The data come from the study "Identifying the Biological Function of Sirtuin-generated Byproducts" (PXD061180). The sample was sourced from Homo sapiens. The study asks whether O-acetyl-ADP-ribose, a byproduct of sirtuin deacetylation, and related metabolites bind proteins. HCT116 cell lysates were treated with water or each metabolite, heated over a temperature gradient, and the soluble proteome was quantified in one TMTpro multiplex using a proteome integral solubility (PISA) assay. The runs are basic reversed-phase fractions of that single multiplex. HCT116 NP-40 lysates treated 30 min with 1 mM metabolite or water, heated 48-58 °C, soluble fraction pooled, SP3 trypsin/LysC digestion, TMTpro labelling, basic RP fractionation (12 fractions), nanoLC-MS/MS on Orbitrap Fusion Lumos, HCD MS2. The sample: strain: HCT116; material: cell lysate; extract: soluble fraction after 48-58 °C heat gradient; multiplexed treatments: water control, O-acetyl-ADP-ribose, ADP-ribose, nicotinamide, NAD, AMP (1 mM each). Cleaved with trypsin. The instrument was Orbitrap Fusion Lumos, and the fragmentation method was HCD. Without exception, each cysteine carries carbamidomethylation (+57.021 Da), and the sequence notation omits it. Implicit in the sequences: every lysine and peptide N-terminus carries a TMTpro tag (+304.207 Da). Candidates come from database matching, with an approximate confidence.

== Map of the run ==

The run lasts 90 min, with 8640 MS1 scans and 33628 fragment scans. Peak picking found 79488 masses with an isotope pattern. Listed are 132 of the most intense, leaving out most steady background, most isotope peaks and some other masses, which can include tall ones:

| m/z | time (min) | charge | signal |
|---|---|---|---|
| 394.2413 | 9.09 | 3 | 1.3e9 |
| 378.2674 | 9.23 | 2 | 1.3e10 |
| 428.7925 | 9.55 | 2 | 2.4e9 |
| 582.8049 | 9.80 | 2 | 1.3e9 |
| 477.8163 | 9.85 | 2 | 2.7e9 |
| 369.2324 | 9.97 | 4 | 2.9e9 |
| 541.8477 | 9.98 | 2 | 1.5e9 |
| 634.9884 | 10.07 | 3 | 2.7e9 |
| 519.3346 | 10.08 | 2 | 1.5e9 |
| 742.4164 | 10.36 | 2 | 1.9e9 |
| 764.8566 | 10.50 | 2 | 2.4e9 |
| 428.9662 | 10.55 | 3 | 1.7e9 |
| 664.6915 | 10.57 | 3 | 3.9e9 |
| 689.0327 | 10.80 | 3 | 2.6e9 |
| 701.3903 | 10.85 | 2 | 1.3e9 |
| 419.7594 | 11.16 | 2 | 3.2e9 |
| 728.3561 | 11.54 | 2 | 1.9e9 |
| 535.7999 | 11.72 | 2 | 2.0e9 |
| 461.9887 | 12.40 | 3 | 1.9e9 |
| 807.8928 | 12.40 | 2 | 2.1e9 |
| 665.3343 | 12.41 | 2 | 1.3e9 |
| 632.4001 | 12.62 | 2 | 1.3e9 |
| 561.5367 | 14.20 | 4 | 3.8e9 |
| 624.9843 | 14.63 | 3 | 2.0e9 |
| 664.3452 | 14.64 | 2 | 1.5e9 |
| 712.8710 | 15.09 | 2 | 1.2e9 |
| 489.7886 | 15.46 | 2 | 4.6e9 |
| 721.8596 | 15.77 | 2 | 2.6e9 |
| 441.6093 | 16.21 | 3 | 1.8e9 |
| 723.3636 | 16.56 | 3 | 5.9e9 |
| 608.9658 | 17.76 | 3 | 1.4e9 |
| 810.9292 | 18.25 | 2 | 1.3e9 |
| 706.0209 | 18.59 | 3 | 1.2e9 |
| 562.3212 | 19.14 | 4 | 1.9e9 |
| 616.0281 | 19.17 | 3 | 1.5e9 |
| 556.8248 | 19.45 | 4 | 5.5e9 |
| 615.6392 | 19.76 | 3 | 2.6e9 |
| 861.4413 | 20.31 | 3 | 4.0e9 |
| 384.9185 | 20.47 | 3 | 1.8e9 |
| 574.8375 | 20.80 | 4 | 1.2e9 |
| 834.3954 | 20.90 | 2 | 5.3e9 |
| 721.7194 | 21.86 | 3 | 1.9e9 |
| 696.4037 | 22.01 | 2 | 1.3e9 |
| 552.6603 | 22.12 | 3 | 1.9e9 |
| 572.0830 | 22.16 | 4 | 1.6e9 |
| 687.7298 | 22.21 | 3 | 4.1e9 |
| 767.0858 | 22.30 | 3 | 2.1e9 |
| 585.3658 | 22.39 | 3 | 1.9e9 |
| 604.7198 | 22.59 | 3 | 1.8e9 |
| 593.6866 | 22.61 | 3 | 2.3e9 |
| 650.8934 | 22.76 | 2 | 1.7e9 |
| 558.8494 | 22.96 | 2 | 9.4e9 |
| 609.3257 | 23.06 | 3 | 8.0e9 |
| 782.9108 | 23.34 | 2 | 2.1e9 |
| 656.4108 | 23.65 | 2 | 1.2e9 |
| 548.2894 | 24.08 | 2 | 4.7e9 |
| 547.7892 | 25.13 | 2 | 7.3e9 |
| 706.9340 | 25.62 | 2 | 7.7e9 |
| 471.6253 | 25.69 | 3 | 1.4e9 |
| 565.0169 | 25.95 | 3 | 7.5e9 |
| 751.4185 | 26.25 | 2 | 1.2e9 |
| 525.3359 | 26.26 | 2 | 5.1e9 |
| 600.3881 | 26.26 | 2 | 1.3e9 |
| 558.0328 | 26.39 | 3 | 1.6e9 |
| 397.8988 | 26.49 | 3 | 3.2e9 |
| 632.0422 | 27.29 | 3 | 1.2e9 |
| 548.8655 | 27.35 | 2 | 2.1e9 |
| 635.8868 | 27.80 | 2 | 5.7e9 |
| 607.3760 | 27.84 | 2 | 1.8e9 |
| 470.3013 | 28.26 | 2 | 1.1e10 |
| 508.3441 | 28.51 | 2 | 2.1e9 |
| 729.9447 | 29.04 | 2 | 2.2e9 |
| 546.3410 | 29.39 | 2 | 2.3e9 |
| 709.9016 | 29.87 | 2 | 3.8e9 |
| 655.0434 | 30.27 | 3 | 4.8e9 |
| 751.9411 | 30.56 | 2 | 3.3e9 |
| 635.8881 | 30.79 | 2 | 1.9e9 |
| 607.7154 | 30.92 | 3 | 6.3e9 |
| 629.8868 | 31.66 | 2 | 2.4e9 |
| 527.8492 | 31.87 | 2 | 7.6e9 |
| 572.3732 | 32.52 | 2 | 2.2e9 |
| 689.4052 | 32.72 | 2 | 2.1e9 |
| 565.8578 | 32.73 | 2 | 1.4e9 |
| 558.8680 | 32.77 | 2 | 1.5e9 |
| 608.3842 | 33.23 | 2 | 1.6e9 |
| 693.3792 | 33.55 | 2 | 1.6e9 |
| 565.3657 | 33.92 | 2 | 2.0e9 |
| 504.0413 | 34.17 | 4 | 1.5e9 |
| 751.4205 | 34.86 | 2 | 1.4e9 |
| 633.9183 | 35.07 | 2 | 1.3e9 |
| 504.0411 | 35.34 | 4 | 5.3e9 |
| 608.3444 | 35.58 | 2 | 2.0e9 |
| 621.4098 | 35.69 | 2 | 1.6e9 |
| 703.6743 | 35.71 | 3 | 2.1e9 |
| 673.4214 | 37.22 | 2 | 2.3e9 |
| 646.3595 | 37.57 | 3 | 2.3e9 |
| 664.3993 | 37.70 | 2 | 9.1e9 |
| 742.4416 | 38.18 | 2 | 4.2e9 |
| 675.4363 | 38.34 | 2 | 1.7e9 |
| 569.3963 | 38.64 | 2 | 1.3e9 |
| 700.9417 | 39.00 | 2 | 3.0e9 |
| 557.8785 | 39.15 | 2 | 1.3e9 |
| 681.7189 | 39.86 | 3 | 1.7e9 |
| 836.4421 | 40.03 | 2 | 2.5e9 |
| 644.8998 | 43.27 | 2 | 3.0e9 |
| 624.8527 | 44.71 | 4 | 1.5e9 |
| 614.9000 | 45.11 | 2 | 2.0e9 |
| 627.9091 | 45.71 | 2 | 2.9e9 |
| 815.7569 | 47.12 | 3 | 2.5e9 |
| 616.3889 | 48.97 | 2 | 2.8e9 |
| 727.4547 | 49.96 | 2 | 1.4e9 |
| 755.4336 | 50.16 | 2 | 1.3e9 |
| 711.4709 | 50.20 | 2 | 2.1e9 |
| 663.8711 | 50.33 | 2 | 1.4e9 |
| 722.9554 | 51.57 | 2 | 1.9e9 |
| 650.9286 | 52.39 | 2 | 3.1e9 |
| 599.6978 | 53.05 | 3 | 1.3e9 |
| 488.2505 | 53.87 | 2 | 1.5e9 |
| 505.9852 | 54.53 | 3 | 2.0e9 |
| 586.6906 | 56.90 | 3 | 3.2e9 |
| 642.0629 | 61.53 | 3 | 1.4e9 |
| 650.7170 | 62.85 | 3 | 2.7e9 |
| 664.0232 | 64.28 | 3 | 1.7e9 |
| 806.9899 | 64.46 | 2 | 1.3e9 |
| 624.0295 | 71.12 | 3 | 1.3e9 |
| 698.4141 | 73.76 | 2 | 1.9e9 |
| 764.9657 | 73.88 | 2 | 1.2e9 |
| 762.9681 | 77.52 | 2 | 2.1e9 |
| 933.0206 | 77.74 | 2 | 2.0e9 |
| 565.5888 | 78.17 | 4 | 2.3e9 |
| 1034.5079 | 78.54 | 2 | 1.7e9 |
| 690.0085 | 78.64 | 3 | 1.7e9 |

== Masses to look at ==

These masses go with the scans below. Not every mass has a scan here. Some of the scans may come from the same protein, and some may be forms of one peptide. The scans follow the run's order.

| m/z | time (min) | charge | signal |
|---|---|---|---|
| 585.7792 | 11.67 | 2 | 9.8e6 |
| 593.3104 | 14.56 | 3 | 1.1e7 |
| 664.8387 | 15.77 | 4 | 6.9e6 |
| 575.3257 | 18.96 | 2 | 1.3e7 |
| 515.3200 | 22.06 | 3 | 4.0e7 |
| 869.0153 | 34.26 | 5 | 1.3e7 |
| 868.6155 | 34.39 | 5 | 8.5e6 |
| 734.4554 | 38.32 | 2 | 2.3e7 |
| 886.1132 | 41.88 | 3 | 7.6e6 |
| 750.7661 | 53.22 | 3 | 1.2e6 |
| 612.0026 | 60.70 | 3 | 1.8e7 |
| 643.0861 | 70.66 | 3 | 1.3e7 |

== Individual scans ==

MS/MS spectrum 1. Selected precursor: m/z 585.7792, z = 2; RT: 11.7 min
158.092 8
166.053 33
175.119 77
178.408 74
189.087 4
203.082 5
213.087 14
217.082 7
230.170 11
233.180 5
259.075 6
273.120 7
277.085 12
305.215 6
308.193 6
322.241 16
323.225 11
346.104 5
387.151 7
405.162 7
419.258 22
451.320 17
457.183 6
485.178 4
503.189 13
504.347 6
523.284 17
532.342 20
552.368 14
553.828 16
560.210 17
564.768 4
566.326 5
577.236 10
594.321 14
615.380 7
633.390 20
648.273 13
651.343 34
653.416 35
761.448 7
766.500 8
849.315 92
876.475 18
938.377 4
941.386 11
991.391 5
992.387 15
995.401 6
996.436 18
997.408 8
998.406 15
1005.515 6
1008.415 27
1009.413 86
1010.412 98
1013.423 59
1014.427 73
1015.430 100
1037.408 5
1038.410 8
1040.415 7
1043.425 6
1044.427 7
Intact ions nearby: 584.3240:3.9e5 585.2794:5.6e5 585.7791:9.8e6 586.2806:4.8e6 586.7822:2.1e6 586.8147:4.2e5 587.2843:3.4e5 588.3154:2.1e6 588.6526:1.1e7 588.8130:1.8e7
Peptide candidates:
1. NLTQDEM(+15.99) [0.80]
Fragment ions:
| m/z | ion |
|---|---|
| 166.053 | y1 +M(+15.99) |
| 419.258 | b1 +N |
| 532.342 | b2 +L |
| 633.390 | b3 +T |
| 761.448 | b4 +Q |
| 876.475 | b5 +D |
| 1005.515 | b6 +E |
| 277.085 | y2-H2O |
| 615.380 | b3-H2O |
| 504.347 | a2 |
| 305.215 | cleaved tag |

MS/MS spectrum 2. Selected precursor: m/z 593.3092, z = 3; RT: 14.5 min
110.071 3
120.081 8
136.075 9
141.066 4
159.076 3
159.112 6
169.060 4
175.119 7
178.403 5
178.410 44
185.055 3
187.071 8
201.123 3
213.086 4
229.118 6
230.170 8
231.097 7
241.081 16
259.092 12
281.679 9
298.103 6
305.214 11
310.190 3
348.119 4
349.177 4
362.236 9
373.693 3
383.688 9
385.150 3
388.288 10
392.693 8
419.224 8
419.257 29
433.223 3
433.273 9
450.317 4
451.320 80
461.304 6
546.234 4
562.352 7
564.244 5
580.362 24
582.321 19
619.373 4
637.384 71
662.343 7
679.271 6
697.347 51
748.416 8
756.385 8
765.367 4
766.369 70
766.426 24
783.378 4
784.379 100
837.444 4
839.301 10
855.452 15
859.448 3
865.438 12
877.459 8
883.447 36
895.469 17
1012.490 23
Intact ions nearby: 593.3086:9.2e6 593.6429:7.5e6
Peptide candidates:
1. NYDSVEEGEK [0.99]
Fragment ions:
| m/z | ion |
|---|---|
| 451.320 | y1 +K |
| 580.362 | y2 +E |
| 637.384 | y3 +G |
| 766.426 | y4 +E |
| 895.469 | y5 +E |
| 419.257 | b1 +N |
| 582.321 | b2 +Y |
| 697.347 | b3 +D |
| 784.379 | b4 +S |
| 883.447 | b5 +V |
| 1012.490 | b6 +E |
| 562.352 | y2-H2O |
| 281.679 | y2-H2O^2+ |
| 619.373 | y3-H2O |
| 310.190 | y3-H2O^2+ |
| 748.416 | y4-H2O |
| 877.459 | y5-H2O |
| 766.369 | b4-H2O |
| 865.438 | b5-H2O |
| 756.385 | a4 |
| 855.452 | a5 |
| 159.076 | internal-EG-CO |
| 169.060 | internal-EG-H2O |
| 187.071 | internal-EG |
| 201.123 | internal-VE-CO |
| 229.118 | internal-VE |
| 231.097 | internal-EE-CO |
| 241.081 | internal-EE-H2O |
| 259.092 | internal-EE |
| 136.075 | imm. Y |
| 305.214 | cleaved tag |

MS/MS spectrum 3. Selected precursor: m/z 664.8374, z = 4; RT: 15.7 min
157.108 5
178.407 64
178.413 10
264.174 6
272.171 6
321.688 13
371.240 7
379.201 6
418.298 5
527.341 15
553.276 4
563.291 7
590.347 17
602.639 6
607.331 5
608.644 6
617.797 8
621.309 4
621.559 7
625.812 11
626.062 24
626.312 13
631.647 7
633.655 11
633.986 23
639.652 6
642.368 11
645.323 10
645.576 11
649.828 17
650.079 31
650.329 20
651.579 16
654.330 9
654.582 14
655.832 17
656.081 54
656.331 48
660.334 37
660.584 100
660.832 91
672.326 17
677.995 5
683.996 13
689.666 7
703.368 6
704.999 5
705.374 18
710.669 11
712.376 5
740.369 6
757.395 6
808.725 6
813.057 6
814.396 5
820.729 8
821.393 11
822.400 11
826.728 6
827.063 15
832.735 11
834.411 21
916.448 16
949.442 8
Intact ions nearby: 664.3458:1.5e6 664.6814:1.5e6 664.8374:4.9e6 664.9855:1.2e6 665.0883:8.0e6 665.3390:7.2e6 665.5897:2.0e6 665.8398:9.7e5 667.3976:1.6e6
Peptide candidates:
1. LGDDEDREPSLRPDDDRVPR [0.99]
Fragment ions:
| m/z | ion |
|---|---|
| 272.171 | y2 +PR |
| 371.240 | y3 +V |
| 527.341 | y4 +R |
| 264.174 | y4^2+ |
| 642.368 | y5 +D |
| 321.688 | y5^2+ |
| 757.395 | y6 +D |
| 379.201 | y6^2+ |
| 563.291 | y9^2+ +RPD |
| 689.666 | y17^3+ |
| 418.298 | b1 +L |
| 590.347 | b3 +GD |
| 705.374 | b4 +D |
| 834.411 | b5 +E |
| 949.442 | b6 +D |
| 553.276 | b7^2+ +R |
| 617.797 | b8^2+ +E |
| 633.986 | b14^3+ |
| 672.326 | b15^3+ +D |
| 710.669 | b16^3+ +D |
| 157.108 | y1-H2O |
| 740.369 | y6-NH3 |
| 703.368 | y12-NH3^2+ |
| 660.334 | prec-H2O^4+ |
| 660.584 | prec-NH3^4+ |
| 660.832 | prec-NH3^4+ iso1 |

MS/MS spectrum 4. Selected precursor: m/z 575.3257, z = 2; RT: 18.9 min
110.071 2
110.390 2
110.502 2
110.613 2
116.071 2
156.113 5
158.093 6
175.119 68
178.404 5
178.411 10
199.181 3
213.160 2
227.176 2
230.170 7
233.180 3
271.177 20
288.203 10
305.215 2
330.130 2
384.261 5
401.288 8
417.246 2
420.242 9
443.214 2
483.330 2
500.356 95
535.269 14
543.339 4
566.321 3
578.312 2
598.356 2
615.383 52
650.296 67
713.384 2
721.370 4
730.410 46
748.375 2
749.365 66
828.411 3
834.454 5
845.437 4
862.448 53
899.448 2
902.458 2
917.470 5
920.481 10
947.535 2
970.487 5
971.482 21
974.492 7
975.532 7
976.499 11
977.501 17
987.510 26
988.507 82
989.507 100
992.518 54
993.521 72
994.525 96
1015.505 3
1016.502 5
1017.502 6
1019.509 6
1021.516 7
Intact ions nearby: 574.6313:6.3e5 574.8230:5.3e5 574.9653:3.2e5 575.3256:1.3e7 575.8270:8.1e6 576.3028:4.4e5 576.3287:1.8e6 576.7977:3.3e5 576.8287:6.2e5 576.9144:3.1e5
Peptide candidates:
1. DDDVIIR [0.99]
Fragment ions:
| m/z | ion |
|---|---|
| 175.119 | y1 +R |
| 288.203 | y2 +I |
| 401.288 | y3 +I |
| 500.356 | y4 +V |
| 615.383 | y5 +D |
| 730.410 | y6 +D |
| 420.242 | b1 +D |
| 535.269 | b2 +D |
| 650.296 | b3 +D |
| 749.365 | b4 +V |
| 862.448 | b5 +I |
| 975.532 | b6 +I |
| 158.093 | y1-NH3 |
| 271.177 | y2-NH3 |
| 384.261 | y3-NH3 |
| 483.330 | y4-NH3 |
| 598.356 | y5-NH3 |
| 713.384 | y6-NH3 |
| 721.370 | a4 |
| 834.454 | a5 |
| 947.535 | a6 |
| 566.321 | prec-H2O^2+ |
| 199.181 | internal-II-CO |
| 213.160 | internal-VI |
| 227.176 | internal-II |
| 330.130 | internal-DDV |
| 443.214 | internal-DDVI |
| 305.215 | cleaved tag |

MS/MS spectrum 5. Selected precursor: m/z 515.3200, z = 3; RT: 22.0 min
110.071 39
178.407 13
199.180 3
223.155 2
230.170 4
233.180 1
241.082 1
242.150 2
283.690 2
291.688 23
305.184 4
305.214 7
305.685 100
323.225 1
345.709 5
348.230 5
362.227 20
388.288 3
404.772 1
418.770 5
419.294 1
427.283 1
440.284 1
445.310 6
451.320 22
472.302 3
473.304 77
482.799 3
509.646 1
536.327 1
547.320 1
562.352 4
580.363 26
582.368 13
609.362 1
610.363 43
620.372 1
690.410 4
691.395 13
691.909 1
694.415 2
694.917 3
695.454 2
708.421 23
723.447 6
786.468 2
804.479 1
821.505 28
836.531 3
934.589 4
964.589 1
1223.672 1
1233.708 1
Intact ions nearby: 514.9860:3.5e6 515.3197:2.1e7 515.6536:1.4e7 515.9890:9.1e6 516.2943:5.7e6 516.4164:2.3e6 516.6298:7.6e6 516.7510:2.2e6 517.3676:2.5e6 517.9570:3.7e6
Peptide candidates:
1. PAHILQEK [0.99]
Fragment ions:
| m/z | ion |
|---|---|
| 451.320 | y1 +K |
| 580.363 | y2 +E |
| 708.421 | y3 +Q |
| 821.505 | y4 +L |
| 934.589 | y5 +I |
| 536.327 | y6^2+ +H |
| 473.304 | b2 +PA |
| 610.363 | b3 +H |
| 305.685 | b3^2+ |
| 723.447 | b4 +I |
| 362.227 | b4^2+ |
| 836.531 | b5 +L |
| 418.770 | b5^2+ |
| 964.589 | b6 +Q |
| 482.799 | b6^2+ |
| 547.320 | b7^2+ +E |
| 562.352 | y2-H2O |
| 690.410 | y3-H2O |
| 691.395 | y3-NH3 |
| 345.709 | y3-H2O^2+ |
| 804.479 | y4-NH3 |
| 445.310 | a2 |
| 582.368 | a3 |
| 695.454 | a4 |
| 509.646 | prec-NH3^3+ |
| 242.150 | internal-LQ |
| 110.071 | imm. H |
| 305.214 | cleaved tag |

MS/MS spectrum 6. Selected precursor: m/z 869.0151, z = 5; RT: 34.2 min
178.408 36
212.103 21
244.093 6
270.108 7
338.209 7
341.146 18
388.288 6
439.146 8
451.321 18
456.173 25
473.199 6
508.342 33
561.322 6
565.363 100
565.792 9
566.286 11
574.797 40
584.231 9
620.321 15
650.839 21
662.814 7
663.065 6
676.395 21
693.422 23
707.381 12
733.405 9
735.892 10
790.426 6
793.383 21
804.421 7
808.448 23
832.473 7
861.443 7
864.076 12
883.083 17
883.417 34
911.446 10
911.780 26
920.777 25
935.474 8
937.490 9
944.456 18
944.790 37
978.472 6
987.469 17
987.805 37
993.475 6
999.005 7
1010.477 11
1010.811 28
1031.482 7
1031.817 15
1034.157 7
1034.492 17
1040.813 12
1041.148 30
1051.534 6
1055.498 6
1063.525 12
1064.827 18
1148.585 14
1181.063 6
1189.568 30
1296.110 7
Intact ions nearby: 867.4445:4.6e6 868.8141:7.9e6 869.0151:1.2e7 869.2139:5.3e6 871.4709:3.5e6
Peptide candidates:
1. EADLVTTHELGHNFGAEHDPDGLAECAPNEDQGGK via the M+2 peak [0.99]
Fragment ions:
| m/z | ion |
|---|---|
| 451.321 | y1 +K |
| 508.342 | y2 +G |
| 565.363 | y3 +G |
| 693.422 | y4 +Q |
| 808.448 | y5 +D |
| 937.490 | y6 +E |
| 1051.534 | y7 +N |
| 1148.585 | y8 +P |
| 574.797 | y8^2+ |
| 620.321 | b3 +EAD |
| 733.405 | b4 +L |
| 832.473 | b5 +V |
| 650.839 | b9^2+ |
| 707.381 | b10^2+ +L |
| 735.892 | b11^2+ +G |
| 804.421 | b12^2+ +H |
| 861.443 | b13^2+ +N |
| 999.005 | b16^2+ +FGA |
| 1063.525 | b17^2+ +E |
| 1189.568 | b19^2+ +HD |
| 793.383 | b19^3+ |
| 864.076 | b21^3+ +PD |
| 883.083 | b22^3+ +G |
| 920.777 | b23^3+ +L |
| 944.456 | b24^3+ +A |
| 987.469 | b25^3+ +E |
| 1040.813 | b26^3+ +C |
| 676.395 | y4-NH3 |
| 565.792 | y8-H2O^2+ |
| 566.286 | y8-NH3^2+ |
| 1181.063 | b19-NH3^2+ |
| 212.103 | internal-PN |
| 244.093 | internal-NE |
| 270.108 | internal-PDG |
| 341.146 | internal-PNE |
| 456.173 | internal-PNED |
| 584.231 | internal-PNEDQ |
| 883.417 | b22^3+ iso1 |
| 944.790 | b24^3+ iso1 |
| 987.805 | b25^3+ iso1 |
| 1041.148 | b26^3+ iso1 |

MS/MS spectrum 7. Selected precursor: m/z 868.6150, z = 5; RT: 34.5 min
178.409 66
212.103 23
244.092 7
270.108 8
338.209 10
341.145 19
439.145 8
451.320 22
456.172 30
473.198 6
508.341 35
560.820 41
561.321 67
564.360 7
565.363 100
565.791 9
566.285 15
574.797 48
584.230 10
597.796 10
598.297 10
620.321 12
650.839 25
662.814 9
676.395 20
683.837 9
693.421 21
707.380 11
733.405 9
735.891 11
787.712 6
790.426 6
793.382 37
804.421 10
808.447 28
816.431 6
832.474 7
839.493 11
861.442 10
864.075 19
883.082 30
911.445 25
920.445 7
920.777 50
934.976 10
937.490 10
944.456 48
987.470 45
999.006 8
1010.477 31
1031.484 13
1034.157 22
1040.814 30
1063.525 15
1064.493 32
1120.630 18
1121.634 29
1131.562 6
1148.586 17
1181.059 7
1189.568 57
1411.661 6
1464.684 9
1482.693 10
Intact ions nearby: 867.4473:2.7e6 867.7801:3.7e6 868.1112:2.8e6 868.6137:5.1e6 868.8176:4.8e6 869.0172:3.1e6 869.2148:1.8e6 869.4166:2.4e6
Peptide candidates:
1. EADLVTTHELGHNFGAEHDPDGLAECAPNEDQGGK [0.99]
Fragment ions:
| m/z | ion |
|---|---|
| 451.320 | y1 +K |
| 508.341 | y2 +G |
| 565.363 | y3 +G |
| 693.421 | y4 +Q |
| 808.447 | y5 +D |
| 937.490 | y6 +E |
| 1148.586 | y8 +PN |
| 574.797 | y8^2+ |
| 620.321 | b3 +EAD |
| 733.405 | b4 +L |
| 832.474 | b5 +V |
| 650.839 | b9^2+ |
| 707.380 | b10^2+ +L |
| 735.891 | b11^2+ +G |
| 804.421 | b12^2+ +H |
| 861.442 | b13^2+ +N |
| 934.976 | b14^2+ +F |
| 999.006 | b16^2+ +GA |
| 1063.525 | b17^2+ +E |
| 1189.568 | b19^2+ +HD |
| 793.382 | b19^3+ |
| 864.075 | b21^3+ +PD |
| 883.082 | b22^3+ +G |
| 920.777 | b23^3+ +L |
| 944.456 | b24^3+ +A |
| 987.470 | b25^3+ +E |
| 1040.814 | b26^3+ +C |
| 1064.493 | b27^3+ +A |
| 676.395 | y4-NH3 |
| 1131.562 | y8-NH3 |
| 565.791 | y8-H2O^2+ |
| 566.285 | y8-NH3^2+ |
| 1181.059 | b19-NH3^2+ |
| 212.103 | internal-PN |
| 244.092 | internal-NE |
| 270.108 | internal-PDG |
| 341.145 | internal-PNE |
| 456.172 | internal-PNED |
| 584.230 | internal-PNEDQ |

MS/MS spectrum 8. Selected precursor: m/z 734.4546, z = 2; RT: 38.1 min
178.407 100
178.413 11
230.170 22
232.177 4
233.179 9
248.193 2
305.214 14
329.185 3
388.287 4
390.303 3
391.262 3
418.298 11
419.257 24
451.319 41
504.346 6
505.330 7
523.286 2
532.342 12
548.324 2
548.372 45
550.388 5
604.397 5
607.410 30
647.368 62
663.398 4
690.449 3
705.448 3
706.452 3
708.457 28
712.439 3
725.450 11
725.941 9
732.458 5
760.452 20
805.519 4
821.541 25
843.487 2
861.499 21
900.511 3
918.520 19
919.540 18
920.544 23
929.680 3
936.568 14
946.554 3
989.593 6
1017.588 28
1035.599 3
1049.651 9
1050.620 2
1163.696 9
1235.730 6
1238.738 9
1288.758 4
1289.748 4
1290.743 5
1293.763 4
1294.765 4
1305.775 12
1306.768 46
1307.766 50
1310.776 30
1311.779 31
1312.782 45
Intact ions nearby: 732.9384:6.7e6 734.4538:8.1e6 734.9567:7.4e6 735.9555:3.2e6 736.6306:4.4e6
Peptide candidates:
1. NLDITGVK [0.99]
Fragment ions:
| m/z | ion |
|---|---|
| 451.319 | y1 +K |
| 550.388 | y2 +V |
| 607.410 | y3 +G |
| 708.457 | y4 +T |
| 821.541 | y5 +I |
| 936.568 | y6 +D |
| 1049.651 | y7 +L |
| 419.257 | b1 +N |
| 532.342 | b2 +L |
| 647.368 | b3 +D |
| 760.452 | b4 +I |
| 861.499 | b5 +T |
| 918.520 | b6 +G |
| 1017.588 | b7 +V |
| 690.449 | y4-H2O |
| 919.540 | y6-NH3 |
| 843.487 | b5-H2O |
| 900.511 | b6-H2O |
| 391.262 | a1 |
| 504.346 | a2 |
| 732.458 | a4 |
| 989.593 | a7 |
| 725.450 | prec-H2O^2+ |
| 725.941 | prec-NH3^2+ |
| 305.214 | cleaved tag |

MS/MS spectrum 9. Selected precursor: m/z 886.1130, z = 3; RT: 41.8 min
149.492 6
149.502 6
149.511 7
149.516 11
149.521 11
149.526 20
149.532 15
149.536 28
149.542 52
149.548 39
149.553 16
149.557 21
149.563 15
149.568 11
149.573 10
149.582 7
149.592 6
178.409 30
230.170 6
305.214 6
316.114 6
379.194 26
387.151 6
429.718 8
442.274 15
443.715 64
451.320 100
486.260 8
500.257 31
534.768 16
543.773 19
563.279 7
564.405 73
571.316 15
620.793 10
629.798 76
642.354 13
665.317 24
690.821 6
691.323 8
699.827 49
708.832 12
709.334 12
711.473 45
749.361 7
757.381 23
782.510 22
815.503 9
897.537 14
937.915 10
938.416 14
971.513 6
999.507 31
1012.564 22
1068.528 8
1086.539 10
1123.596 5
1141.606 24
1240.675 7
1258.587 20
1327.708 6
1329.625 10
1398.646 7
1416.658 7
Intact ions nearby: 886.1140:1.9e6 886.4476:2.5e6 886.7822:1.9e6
Peptide candidates:
1. HEADELSGDASVEDDAFIK [0.99]
Fragment ions:
| m/z | ion |
|---|---|
| 451.320 | y1 +K |
| 564.405 | y2 +I |
| 711.473 | y3 +F |
| 782.510 | y4 +A |
| 897.537 | y5 +D |
| 1012.564 | y6 +D |
| 1141.606 | y7 +E |
| 1240.675 | y8 +V |
| 1327.708 | y9 +S |
| 442.274 | b1 +H |
| 571.316 | b2 +E |
| 642.354 | b3 +A |
| 757.381 | b4 +D |
| 379.194 | b4^2+ |
| 443.715 | b5^2+ +E |
| 999.507 | b6 +L |
| 500.257 | b6^2+ |
| 1086.539 | b7 +S |
| 543.773 | b7^2+ |
| 1258.587 | b9 +GD |
| 629.798 | b9^2+ |
| 1329.625 | b10 +A |
| 665.317 | b10^2+ |
| 1416.658 | b11 +S |
| 708.832 | b11^2+ |
| 937.915 | b15^2+ |
| 1123.596 | y7-H2O |
| 1068.528 | b7-H2O |
| 534.768 | b7-H2O^2+ |
| 563.279 | b8-H2O^2+ |
| 620.793 | b9-H2O^2+ |
| 1398.646 | b11-H2O |
| 699.827 | b11-H2O^2+ |
| 749.361 | b12-H2O^2+ |
| 971.513 | a6 |
| 316.114 | internal-EAD |
| 305.214 | cleaved tag |
| 709.334 | b11^2+ iso1 |
| 938.416 | b15^2+ iso1 |

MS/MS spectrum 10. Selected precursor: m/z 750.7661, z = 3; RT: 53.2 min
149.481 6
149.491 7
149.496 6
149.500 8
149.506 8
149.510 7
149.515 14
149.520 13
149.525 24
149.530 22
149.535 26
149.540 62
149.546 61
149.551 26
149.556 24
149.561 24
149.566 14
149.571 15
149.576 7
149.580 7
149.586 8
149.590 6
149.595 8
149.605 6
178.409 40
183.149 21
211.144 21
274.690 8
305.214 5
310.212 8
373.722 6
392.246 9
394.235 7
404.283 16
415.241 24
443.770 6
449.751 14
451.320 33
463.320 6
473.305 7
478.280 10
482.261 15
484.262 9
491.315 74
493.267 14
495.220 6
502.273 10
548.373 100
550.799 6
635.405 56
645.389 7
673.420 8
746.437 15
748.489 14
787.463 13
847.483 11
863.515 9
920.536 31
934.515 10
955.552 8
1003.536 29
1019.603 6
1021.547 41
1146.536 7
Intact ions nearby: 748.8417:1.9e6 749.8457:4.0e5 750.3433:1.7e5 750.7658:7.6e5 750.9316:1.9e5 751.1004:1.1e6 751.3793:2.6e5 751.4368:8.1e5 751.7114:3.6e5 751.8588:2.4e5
Peptide candidates:
1. SVPGTTSSPLVGDISPK [0.99]
Fragment ions:
| m/z | ion |
|---|---|
| 451.320 | y1 +K |
| 548.373 | y2 +P |
| 274.690 | y2^2+ |
| 635.405 | y3 +S |
| 748.489 | y4 +I |
| 863.515 | y5 +D |
| 920.536 | y6 +G |
| 1019.603 | y7 +V |
| 392.246 | b1 +S |
| 491.315 | b2 +V |
| 645.389 | b4 +PG |
| 746.437 | b5 +T |
| 847.483 | b6 +T |
| 934.515 | b7 +S |
| 1021.547 | b8 +S |
| 473.305 | b2-H2O |
| 1003.536 | b8-H2O |
| 463.320 | a2 |
| 183.149 | internal-PL-CO |
| 211.144 | internal-PL |
| 310.212 | internal-PLV |
| 482.261 | internal-PLVGD |
| 305.214 | cleaved tag |

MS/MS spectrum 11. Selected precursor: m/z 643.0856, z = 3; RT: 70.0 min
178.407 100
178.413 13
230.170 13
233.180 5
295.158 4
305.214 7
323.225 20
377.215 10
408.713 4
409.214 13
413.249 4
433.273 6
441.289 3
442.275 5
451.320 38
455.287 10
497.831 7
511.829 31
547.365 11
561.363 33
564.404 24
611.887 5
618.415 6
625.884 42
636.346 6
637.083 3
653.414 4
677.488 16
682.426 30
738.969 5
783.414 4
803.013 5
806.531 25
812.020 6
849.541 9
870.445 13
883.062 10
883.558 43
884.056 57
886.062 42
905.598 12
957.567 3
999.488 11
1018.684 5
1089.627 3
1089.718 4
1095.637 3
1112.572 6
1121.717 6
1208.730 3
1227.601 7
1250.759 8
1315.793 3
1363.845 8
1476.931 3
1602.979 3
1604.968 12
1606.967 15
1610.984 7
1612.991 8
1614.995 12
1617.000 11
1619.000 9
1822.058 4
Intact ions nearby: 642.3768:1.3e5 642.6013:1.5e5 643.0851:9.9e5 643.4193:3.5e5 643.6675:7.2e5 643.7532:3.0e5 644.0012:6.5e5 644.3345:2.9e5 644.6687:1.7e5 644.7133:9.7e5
Peptide candidates:
1. VDAKVEIIK [0.99]
Fragment ions:
| m/z | ion |
|---|---|
| 451.320 | y1 +K |
| 564.404 | y2 +I |
| 677.488 | y3 +I |
| 806.531 | y4 +E |
| 905.598 | y5 +V |
| 511.829 | b4^2+ |
| 1121.717 | b5 +V |
| 561.363 | b5^2+ |
| 1250.759 | b6 +E |
| 625.884 | b6^2+ |
| 1363.845 | b7 +I |
| 682.426 | b7^2+ |
| 1476.931 | b8 +I |
| 738.969 | b8^2+ |
| 637.083 | prec-H2O^3+ |
| 455.287 | internal-VEII |
| 305.214 | cleaved tag |

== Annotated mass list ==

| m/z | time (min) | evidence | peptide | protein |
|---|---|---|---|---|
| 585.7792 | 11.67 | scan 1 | NLTQDEM(+15.99) (uncertain) | EIF3A, if the peptide is right |
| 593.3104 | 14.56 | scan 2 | NYDSVEEGEK | HSD17B4 |
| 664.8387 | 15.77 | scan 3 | LGDDEDREPSLRPDDDRVPR | EIF3A |
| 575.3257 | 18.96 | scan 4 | DDDVIIR | ADAM17 |
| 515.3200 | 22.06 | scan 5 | PAHILQEK | EIF3A |
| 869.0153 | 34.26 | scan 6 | EADLVTTHELGHNFGAEHDPDGLAECAPNEDQGGK via the M+2 peak | ADAM17 |
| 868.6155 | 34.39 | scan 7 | EADLVTTHELGHNFGAEHDPDGLAECAPNEDQGGK | ADAM17 |
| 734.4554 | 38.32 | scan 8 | NLDITGVK | SLTM |
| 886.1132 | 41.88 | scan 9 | HEADELSGDASVEDDAFIK | SLTM |
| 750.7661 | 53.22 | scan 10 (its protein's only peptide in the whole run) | SVPGTTSSPLVGDISPK | SCML2 (rests on one peptide) |
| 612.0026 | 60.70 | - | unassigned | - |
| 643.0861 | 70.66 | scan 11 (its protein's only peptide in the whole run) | VDAKVEIIK | PCLO (rests on one peptide) |

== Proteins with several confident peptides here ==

- Scans 3 and 5: 2 peptides of Eukaryotic translation initiation factor 3 subunit A (EIF3A, Q14152). These scans cover residues 539-546 and 940-959 of its 1382 residues. Scan 1 may belong here too.
- Scans 4, 6 and 7: 2 peptides of Disintegrin and metalloproteinase domain-containing protein 17 (ADAM17, P78536). These scans cover residues 133-139 and 398-432 of its 824 residues.
- Scans 8 and 9: 2 peptides of SAFB-like transcription modulator (SLTM, Q9NWH9). These scans cover residues 38-45 and 87-105 of its 1034 residues.